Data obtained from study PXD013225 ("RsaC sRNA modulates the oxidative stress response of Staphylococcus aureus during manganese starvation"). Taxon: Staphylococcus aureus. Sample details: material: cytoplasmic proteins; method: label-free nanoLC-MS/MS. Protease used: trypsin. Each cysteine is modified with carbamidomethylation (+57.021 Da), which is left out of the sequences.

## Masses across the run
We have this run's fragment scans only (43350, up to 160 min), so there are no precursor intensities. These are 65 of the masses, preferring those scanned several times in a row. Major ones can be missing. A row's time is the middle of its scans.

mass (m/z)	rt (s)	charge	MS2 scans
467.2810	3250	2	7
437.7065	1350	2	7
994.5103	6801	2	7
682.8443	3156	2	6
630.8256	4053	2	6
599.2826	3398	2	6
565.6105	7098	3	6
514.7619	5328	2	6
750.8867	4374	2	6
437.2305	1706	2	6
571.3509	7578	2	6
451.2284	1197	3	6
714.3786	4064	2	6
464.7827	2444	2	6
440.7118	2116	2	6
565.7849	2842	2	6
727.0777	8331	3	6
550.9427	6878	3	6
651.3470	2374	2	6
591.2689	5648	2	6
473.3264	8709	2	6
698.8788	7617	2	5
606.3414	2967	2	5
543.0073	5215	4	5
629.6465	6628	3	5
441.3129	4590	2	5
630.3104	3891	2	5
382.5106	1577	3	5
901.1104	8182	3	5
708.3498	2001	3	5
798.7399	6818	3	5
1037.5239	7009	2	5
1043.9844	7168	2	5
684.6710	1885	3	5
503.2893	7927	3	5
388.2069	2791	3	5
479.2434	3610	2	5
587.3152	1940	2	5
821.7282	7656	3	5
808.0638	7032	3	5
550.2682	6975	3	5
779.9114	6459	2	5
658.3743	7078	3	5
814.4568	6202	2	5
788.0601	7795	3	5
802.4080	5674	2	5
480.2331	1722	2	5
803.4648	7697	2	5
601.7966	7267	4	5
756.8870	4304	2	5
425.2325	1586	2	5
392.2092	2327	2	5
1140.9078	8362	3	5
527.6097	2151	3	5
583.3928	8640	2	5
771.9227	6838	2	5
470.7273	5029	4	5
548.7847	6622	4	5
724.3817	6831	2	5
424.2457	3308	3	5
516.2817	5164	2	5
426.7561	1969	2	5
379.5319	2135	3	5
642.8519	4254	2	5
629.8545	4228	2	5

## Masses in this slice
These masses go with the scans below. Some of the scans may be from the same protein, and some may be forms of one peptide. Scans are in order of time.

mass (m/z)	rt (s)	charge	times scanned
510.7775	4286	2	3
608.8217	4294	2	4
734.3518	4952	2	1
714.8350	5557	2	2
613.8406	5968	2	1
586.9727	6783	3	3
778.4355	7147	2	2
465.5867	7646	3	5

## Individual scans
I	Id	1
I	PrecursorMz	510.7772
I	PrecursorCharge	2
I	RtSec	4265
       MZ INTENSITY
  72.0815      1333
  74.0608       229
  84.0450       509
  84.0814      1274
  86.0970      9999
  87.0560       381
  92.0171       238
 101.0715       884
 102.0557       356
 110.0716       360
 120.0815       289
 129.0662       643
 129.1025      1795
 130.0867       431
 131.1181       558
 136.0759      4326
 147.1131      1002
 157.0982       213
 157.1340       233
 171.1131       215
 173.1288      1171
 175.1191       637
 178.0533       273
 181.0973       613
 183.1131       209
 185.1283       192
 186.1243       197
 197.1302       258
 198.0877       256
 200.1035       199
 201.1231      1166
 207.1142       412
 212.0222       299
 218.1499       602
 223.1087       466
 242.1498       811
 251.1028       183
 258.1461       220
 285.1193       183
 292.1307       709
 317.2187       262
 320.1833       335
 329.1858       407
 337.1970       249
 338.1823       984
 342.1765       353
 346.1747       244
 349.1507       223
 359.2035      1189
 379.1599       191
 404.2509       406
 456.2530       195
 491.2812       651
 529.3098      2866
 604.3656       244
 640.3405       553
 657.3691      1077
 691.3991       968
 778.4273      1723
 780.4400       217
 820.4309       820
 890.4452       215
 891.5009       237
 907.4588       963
Ions assigned: 175.1191 is y1 | 359.2035 is y3 | 529.3098 is y5 | 657.3691 is y6 | 329.1858 is y6^2 | 820.4309 is y7 | 907.4588 is y8 | 201.1231 is b2 | 342.1765 is y3-NH3 | 640.3405 is y6-NH3 | 320.1833 is y6-H2O^2 | 183.1131 is b2-H2O | 346.1747 is b3-H2O | 173.1288 is a2 | 171.1131 is internal-GL | 223.1087 is internal-SY-CO | 251.1028 is internal-SY | 292.1307 is internal-YQ | 349.1507 is internal-YQG | 379.1599 is internal-SYQ | 84.0450 is immonium Q-NH3 | 86.0970 is immonium L/I | 101.0715 is immonium Q | 136.0759 is immonium Y
Top candidate: ISYQGLPSR
Chance of being right: 0.99
Protein: Urocanate hydratase (hutU, Q931G1)
Probable co-eluting peptide: GALSSLSSVAK [z=2] - 129.0662 is b2 | 147.1131 is y1 | 218.1499 is y2 | 242.1498 is b3 | 317.2187 is y3 | 404.2509 is y4 | 491.2812 is y5 | 604.3656 is y6 | 691.3991 is y7 | 778.4273 is y8

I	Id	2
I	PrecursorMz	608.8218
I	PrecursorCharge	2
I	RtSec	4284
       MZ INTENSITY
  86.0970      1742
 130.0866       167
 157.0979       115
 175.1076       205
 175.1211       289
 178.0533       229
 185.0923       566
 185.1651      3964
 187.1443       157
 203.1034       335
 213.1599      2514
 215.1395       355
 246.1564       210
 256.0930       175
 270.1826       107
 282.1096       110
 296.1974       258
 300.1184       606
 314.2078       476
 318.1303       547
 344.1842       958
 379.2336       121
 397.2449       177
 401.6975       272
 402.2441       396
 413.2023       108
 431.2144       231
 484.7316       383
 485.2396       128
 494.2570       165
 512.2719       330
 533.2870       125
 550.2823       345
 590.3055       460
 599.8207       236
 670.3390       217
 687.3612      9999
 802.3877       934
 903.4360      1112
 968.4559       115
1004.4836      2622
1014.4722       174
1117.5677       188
Ions assigned: 175.1211 is y1 | 246.1564 is y2 | 402.2441 is y4 | 533.2870 is y5 | 590.3055 is y6 | 687.3612 is y7 | 344.1842 is y7^2 | 802.3877 is y8 | 401.6975 is y8^2 | 903.4360 is y9 | 1004.4836 is y10 | 1117.5677 is y11 | 213.1599 is b2 | 314.2078 is b3 | 670.3390 is y7-NH3 | 550.2823 is y11-H2O^2 | 296.1974 is b3-H2O | 397.2449 is b4-H2O | 512.2719 is b5-H2O | 185.1651 is a2 | 599.8207 is parent-H2O^2 | 157.0979 is internal-GV | 175.1076 is internal-TT-CO | 185.0923 is internal-TT-H2O | 187.1443 is internal-LT-CO | 203.1034 is internal-TT | 215.1395 is internal-LT | 300.1184 is internal-TTD-H2O | 318.1303 is internal-TTD | 431.2144 is internal-LTTD | 86.0970 is immonium L/I
Top candidate: VLTTDPGMGVAR
Chance of being right: 0.99
Protein: Urocanate hydratase (hutU, Q931G1)

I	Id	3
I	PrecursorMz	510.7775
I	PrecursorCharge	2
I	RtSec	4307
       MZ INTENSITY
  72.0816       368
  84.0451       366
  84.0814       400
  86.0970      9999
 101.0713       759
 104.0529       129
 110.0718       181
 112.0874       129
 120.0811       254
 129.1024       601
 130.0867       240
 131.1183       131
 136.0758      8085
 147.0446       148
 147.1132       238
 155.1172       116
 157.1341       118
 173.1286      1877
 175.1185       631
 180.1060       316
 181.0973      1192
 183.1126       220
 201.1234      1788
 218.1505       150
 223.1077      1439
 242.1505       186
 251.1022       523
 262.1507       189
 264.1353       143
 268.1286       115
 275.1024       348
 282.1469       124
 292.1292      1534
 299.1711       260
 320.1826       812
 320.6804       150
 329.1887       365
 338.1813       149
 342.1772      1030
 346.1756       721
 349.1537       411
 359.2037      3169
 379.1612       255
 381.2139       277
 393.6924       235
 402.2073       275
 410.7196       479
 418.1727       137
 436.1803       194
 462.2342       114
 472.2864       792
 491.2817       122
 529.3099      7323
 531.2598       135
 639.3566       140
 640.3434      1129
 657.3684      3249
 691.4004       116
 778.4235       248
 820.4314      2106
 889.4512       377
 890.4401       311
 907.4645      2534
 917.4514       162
Same precursor as scan 1. Shared peaks include scan 1's b2, y1, y3, y5, y6, y6^2, y7 and y8.
Ions assigned: 175.1185 is y1 | 262.1507 is y2 | 359.2037 is y3 | 472.2864 is y4 | 529.3099 is y5 | 657.3684 is y6 | 329.1887 is y6^2 | 820.4314 is y7 | 410.7196 is y7^2 | 907.4645 is y8 | 201.1234 is b2 | 342.1772 is y3-NH3 | 639.3566 is y6-H2O | 640.3434 is y6-NH3 | 320.1826 is y6-H2O^2 | 402.2073 is y7-NH3^2 | 889.4512 is y8-H2O | 890.4401 is y8-NH3 | 183.1126 is b2-H2O | 346.1756 is b3-H2O | 531.2598 is b5-H2O | 173.1286 is a2 | 223.1077 is internal-SY-CO | 251.1022 is internal-SY | 264.1353 is internal-YQ-CO | 292.1292 is internal-YQ | 299.1711 is internal-QGL | 349.1537 is internal-YQG | 379.1612 is internal-SYQ | 436.1803 is internal-SYQG | 462.2342 is internal-YQGL | 84.0451 is immonium Q-NH3 | 86.0970 is immonium L/I | 101.0713 is immonium Q | 112.0874 is immonium R-NH3 | 136.0758 is immonium Y
Top candidate: ISYQGLPSR
Chance of being right: 0.99
Protein: Urocanate hydratase (hutU, Q931G1)

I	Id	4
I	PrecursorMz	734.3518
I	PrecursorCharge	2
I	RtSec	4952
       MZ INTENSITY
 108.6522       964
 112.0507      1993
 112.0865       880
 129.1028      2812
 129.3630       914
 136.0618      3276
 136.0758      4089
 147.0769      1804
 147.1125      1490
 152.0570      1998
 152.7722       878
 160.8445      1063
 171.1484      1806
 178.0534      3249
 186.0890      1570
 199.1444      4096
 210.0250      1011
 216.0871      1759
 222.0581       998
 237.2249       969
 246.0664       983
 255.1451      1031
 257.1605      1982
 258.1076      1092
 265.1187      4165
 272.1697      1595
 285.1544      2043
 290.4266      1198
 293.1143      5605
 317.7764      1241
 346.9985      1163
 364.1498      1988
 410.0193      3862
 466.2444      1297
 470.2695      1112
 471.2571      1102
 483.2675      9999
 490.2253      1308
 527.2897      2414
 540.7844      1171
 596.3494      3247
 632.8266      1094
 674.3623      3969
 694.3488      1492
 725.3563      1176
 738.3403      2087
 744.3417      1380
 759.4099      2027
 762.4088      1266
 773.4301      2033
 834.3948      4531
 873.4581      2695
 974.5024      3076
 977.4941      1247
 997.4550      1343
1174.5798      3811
Ions assigned: 272.1697 is y2 | 483.2675 is y4 | 596.3494 is y5 | 759.4099 is y6 | 873.4581 is y7 | 974.5024 is y8 | 1174.5798 is y10 | 293.1143 is b2 | 364.1498 is b3 | 255.1451 is y2-NH3 | 466.2444 is y4-NH3 | 265.1187 is a2 | 112.0865 is immonium R-NH3 | 136.0758 is immonium Y
Top candidate: YEAETNYIPNPR at M+1
Chance of being right: 0.99
Protein: enoyl-CoA hydratase (HH313_000209, A0ABD6ZY78)

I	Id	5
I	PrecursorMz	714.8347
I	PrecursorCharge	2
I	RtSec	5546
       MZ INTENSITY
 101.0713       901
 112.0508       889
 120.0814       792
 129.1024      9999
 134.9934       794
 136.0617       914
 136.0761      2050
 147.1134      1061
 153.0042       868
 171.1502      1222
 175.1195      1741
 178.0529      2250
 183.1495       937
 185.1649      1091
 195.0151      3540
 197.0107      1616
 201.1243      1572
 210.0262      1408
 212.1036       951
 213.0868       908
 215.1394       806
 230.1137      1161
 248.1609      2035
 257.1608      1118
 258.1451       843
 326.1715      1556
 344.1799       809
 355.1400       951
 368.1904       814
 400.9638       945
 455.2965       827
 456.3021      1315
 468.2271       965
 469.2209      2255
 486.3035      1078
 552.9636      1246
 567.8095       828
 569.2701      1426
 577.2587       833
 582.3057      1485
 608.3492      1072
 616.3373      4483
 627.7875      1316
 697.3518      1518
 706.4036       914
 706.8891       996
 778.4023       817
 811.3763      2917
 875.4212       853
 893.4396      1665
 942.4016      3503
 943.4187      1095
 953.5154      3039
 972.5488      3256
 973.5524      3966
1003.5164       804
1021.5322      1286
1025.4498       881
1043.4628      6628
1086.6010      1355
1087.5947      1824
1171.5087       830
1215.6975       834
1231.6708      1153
Ions assigned: 175.1195 is y1 | 469.2209 is y3 | 582.3057 is y4 | 811.3763 is y6 | 942.4016 is y7 | 1043.4628 is y8 | 1171.5087 is y9 | 258.1451 is b3 | 1025.4498 is y8-H2O | 577.2587 is y9-H2O^2 | 627.7875 is y10-H2O^2 | 368.1904 is b4-H2O | 943.4187 is b9-NH3 | 129.1024 is a2 | 101.0713 is immonium Q | 136.0761 is immonium Y
Top candidate: VGTQTMNDIMYR
Chance of being right: 0.99
Protein: enoyl-CoA hydratase (HH313_000209, A0ABD6ZY78)
Probable co-eluting peptide: VVPIKDELYTPR [z=2] - 778.4023 is y6 | 893.4396 is y7 | 1021.5322 is y8 | 1231.6708 is y10

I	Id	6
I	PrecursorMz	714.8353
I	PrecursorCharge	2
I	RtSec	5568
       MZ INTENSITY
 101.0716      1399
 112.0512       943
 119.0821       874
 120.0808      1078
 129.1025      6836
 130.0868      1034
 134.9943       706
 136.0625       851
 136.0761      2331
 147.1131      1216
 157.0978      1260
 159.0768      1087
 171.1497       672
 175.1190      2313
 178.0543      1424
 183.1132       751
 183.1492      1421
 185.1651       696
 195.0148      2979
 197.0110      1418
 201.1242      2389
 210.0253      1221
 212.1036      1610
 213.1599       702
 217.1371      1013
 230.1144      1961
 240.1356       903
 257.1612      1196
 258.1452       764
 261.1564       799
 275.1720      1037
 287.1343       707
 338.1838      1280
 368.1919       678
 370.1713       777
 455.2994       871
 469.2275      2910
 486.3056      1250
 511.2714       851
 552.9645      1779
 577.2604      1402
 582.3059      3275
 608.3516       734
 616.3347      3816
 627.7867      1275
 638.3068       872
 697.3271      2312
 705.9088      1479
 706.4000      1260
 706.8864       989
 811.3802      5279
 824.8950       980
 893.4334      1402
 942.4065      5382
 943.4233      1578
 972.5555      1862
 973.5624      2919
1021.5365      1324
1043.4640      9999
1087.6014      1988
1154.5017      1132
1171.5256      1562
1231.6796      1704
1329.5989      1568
Same precursor as scan 5 and at about the same time. Shared peaks include scan 5's b3, y1, y3, y4, y6, y7, y8 and y9.
Ions assigned: 175.1190 is y1 | 338.1838 is y2 | 469.2275 is y3 | 582.3059 is y4 | 697.3271 is y5 | 811.3802 is y6 | 942.4065 is y7 | 1043.4640 is y8 | 1171.5256 is y9 | 1329.5989 is y11 | 157.0978 is b2 | 258.1452 is b3 | 1154.5017 is y9-NH3 | 577.2604 is y9-H2O^2 | 627.7867 is y10-H2O^2 | 240.1356 is b3-H2O | 368.1919 is b4-H2O | 943.4233 is b9-NH3 | 129.1025 is a2 | 159.0768 is internal-GT | 212.1036 is internal-TQ-H2O | 230.1144 is internal-TQ | 287.1343 is internal-GTQ | 101.0716 is immonium Q | 136.0761 is immonium Y
Top candidate: VGTQTMNDIMYR
Chance of being right: 0.99
Protein: enoyl-CoA hydratase (HH313_000209, A0ABD6ZY78)

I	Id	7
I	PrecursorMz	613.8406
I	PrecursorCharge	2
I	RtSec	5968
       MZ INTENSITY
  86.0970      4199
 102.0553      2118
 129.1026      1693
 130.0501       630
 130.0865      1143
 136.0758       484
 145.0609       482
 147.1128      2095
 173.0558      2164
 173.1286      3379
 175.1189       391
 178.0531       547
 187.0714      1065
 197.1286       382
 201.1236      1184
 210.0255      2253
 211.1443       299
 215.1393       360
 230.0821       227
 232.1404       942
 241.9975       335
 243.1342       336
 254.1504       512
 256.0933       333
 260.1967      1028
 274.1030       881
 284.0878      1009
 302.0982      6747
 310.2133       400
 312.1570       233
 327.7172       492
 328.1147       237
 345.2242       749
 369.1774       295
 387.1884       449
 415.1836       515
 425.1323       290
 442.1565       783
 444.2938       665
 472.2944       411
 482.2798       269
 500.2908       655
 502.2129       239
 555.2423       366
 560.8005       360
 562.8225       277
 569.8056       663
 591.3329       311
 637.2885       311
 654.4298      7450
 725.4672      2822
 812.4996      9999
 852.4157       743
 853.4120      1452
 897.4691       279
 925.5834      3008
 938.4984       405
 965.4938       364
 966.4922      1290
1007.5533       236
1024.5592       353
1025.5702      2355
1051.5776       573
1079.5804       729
Ions assigned: 175.1189 is y1 | 232.1404 is y2 | 345.2242 is y3 | 444.2938 is y4 | 654.4298 is y6 | 327.7172 is y6^2 | 725.4672 is y7 | 812.4996 is y8 | 925.5834 is y9 | 173.0558 is b2 | 302.0982 is b3 | 415.1836 is b4 | 502.2129 is b5 | 284.0878 is b3-H2O | 555.2423 is b6-H2O | 145.0609 is a2 | 274.1030 is a3 | 387.1884 is a4 | 173.1286 is internal-IS-CO | 187.0714 is internal-GE | 201.1236 is internal-IS | 211.1443 is internal-PI | 215.1393 is internal-EI-CO | 243.1342 is internal-EI | 310.2133 is internal-PIV | 86.0970 is immonium L/I | 102.0553 is immonium E
Top candidate: DGEISAPIVIGR
Chance of being right: 0.99
Protein: Urocanate hydratase (hutU, Q931G1)

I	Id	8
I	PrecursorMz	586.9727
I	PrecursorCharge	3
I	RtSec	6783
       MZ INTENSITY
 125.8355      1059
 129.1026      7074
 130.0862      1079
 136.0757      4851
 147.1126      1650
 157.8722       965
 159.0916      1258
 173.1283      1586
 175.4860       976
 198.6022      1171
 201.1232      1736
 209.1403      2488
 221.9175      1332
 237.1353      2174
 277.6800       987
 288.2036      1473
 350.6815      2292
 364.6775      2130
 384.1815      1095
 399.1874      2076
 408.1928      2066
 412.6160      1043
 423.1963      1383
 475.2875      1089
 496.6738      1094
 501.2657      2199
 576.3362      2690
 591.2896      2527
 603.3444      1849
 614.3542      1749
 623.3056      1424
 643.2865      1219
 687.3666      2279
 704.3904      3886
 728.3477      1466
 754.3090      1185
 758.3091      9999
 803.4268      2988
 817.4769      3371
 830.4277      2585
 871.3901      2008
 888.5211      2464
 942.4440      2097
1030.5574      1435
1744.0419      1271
Ions assigned: 147.1126 is y1 | 475.2875 is y4 | 576.3362 is y5 | 704.3904 is y6 | 817.4769 is y7 | 888.5211 is y8 | 237.1353 is b2 | 423.1963 is b4 | 643.2865 is b6 | 758.3091 is b7 | 871.3901 is b8 | 942.4440 is b9 | 129.1026 is y1-H2O | 130.0862 is y1-NH3 | 687.3666 is y6-NH3 | 209.1403 is a2 | 136.0757 is immonium Y
Top candidate: HVDAGYDIAIQTAKEK
Chance of being right: 0.99
Protein: Urocanate hydratase (hutU, Q931G1)

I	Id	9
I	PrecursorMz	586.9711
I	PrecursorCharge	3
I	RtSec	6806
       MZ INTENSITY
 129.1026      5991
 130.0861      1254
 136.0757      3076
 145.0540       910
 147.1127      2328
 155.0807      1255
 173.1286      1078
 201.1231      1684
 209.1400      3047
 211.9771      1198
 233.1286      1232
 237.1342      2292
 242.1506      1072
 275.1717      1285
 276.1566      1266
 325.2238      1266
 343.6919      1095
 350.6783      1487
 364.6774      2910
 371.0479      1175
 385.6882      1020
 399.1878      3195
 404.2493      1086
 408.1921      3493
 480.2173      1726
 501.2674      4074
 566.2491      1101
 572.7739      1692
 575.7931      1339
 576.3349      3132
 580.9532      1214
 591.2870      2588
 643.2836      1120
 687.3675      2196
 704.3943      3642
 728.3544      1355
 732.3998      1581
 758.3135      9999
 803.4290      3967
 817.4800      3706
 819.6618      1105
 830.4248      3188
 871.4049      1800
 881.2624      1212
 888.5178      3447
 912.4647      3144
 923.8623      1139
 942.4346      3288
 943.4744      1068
Same precursor as scan 8 and at about the same time. The peaks in common include that scan's b7, b8, b9, y1, y5, y6, y7 and y8.
Ions assigned: 147.1127 is y1 | 276.1566 is y2 | 404.2493 is y3 | 576.3349 is y5 | 704.3943 is y6 | 817.4800 is y7 | 888.5178 is y8 | 237.1342 is b2 | 480.2173 is b5 | 643.2836 is b6 | 758.3135 is b7 | 871.4049 is b8 | 942.4346 is b9 | 129.1026 is y1-H2O | 130.0861 is y1-NH3 | 687.3675 is y6-NH3 | 343.6919 is y6-H2O^2 | 209.1400 is a2 | 242.1506 is internal-IQ | 136.0757 is immonium Y
Top candidate: HVDAGYDIAIQTAKEK
Chance of being right: 0.99
Protein: Urocanate hydratase (hutU, Q931G1)

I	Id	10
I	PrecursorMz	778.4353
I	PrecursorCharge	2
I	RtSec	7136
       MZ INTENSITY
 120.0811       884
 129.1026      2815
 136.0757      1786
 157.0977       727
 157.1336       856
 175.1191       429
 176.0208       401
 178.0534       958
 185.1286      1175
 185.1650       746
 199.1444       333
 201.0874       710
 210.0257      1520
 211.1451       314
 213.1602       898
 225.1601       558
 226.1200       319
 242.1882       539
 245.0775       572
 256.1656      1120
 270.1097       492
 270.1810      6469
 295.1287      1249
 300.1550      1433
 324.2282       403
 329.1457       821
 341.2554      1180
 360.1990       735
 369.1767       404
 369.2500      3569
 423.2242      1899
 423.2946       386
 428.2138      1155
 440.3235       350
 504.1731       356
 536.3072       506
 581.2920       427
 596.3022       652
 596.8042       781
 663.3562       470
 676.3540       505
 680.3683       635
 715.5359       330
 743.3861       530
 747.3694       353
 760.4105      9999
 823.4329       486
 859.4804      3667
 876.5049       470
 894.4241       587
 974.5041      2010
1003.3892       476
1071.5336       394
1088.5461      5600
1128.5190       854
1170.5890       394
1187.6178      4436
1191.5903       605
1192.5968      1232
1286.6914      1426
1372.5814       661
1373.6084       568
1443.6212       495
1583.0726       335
Ions assigned: 175.1191 is y1 | 360.1990 is y3 | 663.3562 is y6 | 760.4105 is y7 | 859.4804 is y8 | 974.5041 is y9 | 1088.5461 is y10 | 1187.6178 is y11 | 1286.6914 is y12 | 157.0977 is b2 | 270.1810 is b3 | 369.2500 is b4 | 743.3861 is y7-NH3 | 1170.5890 is y11-NH3 | 680.3683 is b7-NH3 | 129.1026 is a2 | 242.1882 is a3 | 341.2554 is a4 | 185.1650 is internal-VI-CO | 199.1444 is internal-VV | 213.1602 is internal-VI | 329.1457 is internal-VND | 369.1767 is internal-DVPG | 428.2138 is internal-VVND | 120.0811 is immonium F
Top candidate: GVIVVNDVPGFVANR
Chance of being right: 0.99
Protein: enoyl-CoA hydratase (HH313_000209, A0ABD6ZY78)
Probable co-eluting peptide: IADESFDGDALKFE [z=2] - 185.1286 is b2 | 295.1287 is y2 | 300.1550 is b3 | 423.2242 is y3 | 536.3072 is y4 | 894.4241 is y8 | 1128.5190 is y10 | 1443.6212 is y13

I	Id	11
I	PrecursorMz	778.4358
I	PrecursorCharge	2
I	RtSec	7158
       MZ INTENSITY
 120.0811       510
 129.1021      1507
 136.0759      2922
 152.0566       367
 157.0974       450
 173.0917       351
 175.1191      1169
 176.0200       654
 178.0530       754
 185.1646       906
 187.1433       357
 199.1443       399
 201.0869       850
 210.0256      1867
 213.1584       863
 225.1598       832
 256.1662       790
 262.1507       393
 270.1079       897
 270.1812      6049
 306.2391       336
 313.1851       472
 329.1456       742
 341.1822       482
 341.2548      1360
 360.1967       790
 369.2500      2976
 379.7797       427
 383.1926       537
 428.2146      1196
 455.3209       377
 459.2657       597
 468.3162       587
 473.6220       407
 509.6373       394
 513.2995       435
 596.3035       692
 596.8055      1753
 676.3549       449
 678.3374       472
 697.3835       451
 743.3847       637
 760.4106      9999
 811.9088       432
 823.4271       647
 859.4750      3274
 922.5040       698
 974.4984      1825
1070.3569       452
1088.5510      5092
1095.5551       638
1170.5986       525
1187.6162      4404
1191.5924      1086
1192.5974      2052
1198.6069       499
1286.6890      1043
Same precursor as scan 10 and at about the same time. Shared peaks include scan 10's y1, y3, y7, y8, y9, y10, y11 and y12.
Ions assigned: 175.1191 is y1 | 360.1967 is y3 | 459.2657 is y4 | 760.4106 is y7 | 859.4750 is y8 | 974.4984 is y9 | 1088.5510 is y10 | 1187.6162 is y11 | 1286.6890 is y12 | 157.0974 is b2 | 270.1812 is b3 | 369.2500 is b4 | 468.3162 is b5 | 697.3835 is b7 | 743.3847 is y7-NH3 | 1170.5986 is y11-NH3 | 129.1021 is a2 | 341.2548 is a4 | 185.1646 is internal-VI-CO | 199.1443 is internal-VV | 213.1584 is internal-VI | 313.1851 is internal-VVN | 329.1456 is internal-VND | 428.2146 is internal-VVND | 120.0811 is immonium F
Top candidate: GVIVVNDVPGFVANR
Chance of being right: 0.99
Protein: enoyl-CoA hydratase (HH313_000209, A0ABD6ZY78)

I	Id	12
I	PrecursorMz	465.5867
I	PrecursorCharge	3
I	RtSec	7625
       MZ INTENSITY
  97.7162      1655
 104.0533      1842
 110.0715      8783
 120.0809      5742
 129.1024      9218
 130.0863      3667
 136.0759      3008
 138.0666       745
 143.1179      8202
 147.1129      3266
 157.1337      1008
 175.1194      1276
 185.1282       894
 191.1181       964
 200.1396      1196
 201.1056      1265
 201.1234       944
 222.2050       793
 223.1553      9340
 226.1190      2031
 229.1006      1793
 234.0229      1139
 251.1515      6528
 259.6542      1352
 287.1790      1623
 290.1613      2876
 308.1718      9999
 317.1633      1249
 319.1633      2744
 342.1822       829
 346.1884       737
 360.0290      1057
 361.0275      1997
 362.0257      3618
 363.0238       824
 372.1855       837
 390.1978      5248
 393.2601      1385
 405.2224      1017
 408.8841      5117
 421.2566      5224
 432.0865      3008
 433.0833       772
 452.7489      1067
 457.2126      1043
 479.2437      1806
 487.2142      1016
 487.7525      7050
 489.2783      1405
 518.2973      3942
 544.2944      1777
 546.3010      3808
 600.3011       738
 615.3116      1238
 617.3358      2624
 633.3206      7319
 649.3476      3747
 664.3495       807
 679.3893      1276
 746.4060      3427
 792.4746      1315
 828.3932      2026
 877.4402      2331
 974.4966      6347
Ions assigned: 147.1129 is y1 | 319.1633 is y3 | 390.1978 is y4 | 518.2973 is y5 | 633.3206 is y6 | 317.1633 is y6^2 | 746.4060 is y7 | 877.4402 is y8 | 974.4966 is y9 | 487.7525 is y9^2 | 544.2944 is y10^2 | 408.8841 is y11^3 | 308.1718 is b3 | 421.2566 is b4 | 259.6542 is b5^2 | 649.3476 is b6 | 129.1024 is y1-H2O | 130.0863 is y1-NH3 | 372.1855 is y4-H2O | 615.3116 is y6-H2O | 479.2437 is y9-NH3^2 | 290.1613 is b3-H2O | 143.1179 is a2 | 393.2601 is a4 | 200.1396 is internal-KA | 201.1056 is internal-PM-CO | 223.1553 is internal-IH-CO | 229.1006 is internal-PM | 251.1515 is internal-IH | 342.1822 is internal-IPM | 457.2126 is internal-PMID | 104.0533 is immonium M | 110.0715 is immonium H
Top candidate: GIHIPMIDKAGDK
Chance of being right: 0.99
Protein: Urocanate hydratase (hutU, Q931G1)

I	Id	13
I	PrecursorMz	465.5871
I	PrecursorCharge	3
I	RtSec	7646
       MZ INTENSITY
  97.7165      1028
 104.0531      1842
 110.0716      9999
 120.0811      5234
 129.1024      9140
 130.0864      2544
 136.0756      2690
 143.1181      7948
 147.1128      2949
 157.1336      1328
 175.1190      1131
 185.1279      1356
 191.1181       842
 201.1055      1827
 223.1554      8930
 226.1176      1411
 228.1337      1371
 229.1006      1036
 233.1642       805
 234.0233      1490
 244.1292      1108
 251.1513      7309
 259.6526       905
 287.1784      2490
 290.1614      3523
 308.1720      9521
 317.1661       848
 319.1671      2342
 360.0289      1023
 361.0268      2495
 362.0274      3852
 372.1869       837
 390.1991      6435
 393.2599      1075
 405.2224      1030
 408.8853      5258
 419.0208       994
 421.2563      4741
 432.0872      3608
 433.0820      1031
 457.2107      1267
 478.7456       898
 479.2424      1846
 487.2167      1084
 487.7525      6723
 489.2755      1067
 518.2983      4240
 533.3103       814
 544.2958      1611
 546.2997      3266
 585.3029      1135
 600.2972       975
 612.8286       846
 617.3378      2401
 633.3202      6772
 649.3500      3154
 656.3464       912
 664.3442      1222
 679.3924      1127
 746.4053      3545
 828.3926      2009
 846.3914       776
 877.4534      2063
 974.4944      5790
The same precursor as scan 12 and at about the same time. The peaks in common include scan 12's y4, y6, y6^2, y7, y9, y9^2, y10^2 and y11^3.
Ions assigned: 147.1128 is y1 | 390.1991 is y4 | 259.6526 is y5^2 | 633.3202 is y6 | 317.1661 is y6^2 | 746.4053 is y7 | 974.4944 is y9 | 487.7525 is y9^2 | 544.2958 is y10^2 | 612.8286 is y11^2 | 408.8853 is y11^3 | 308.1720 is b3 | 421.2563 is b4 | 649.3500 is b6 | 877.4534 is b8 | 129.1024 is y1-H2O | 130.0864 is y1-NH3 | 244.1292 is y2-H2O | 372.1869 is y4-H2O | 478.7456 is y9-H2O^2 | 479.2424 is y9-NH3^2 | 290.1614 is b3-H2O | 143.1181 is a2 | 393.2599 is a4 | 201.1055 is internal-PM-CO | 223.1554 is internal-IH-CO | 229.1006 is internal-PM | 251.1513 is internal-IH | 457.2107 is internal-PMID | 585.3029 is internal-PMIDK | 656.3464 is internal-PMIDKA | 104.0531 is immonium M | 110.0716 is immonium H
Top candidate: GIHIPMIDKAGDK
Chance of being right: 0.99
Protein: Urocanate hydratase (hutU, Q931G1)

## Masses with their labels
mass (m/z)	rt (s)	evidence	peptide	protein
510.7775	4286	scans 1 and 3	ISYQGLPSR	hutU
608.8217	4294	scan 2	VLTTDPGMGVAR	hutU
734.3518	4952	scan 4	YEAETNYIPNPR at M+1	enoyl-CoA hydratase (A0ABD6ZY78)
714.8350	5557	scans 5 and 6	VGTQTMNDIMYR	enoyl-CoA hydratase (A0ABD6ZY78)
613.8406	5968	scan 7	DGEISAPIVIGR	hutU
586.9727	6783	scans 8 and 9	HVDAGYDIAIQTAKEK	hutU
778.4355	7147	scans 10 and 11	GVIVVNDVPGFVANR	enoyl-CoA hydratase (A0ABD6ZY78)
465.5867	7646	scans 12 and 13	GIHIPMIDKAGDK	hutU

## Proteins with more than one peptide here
- Scans 1, 2, 3, 7, 8, 9, 12 and 13: 5 peptides of Urocanate hydratase (hutU, Q931G1). These scans cover residues 393-401, 423-434 and 513-553 of its 553 residues.
- Scans 4, 5, 6, 10 and 11: 3 peptides of enoyl-CoA hydratase (HH313_000209, A0ABD6ZY78). These scans cover residues 180-206 and 651-662 of its 753 residues.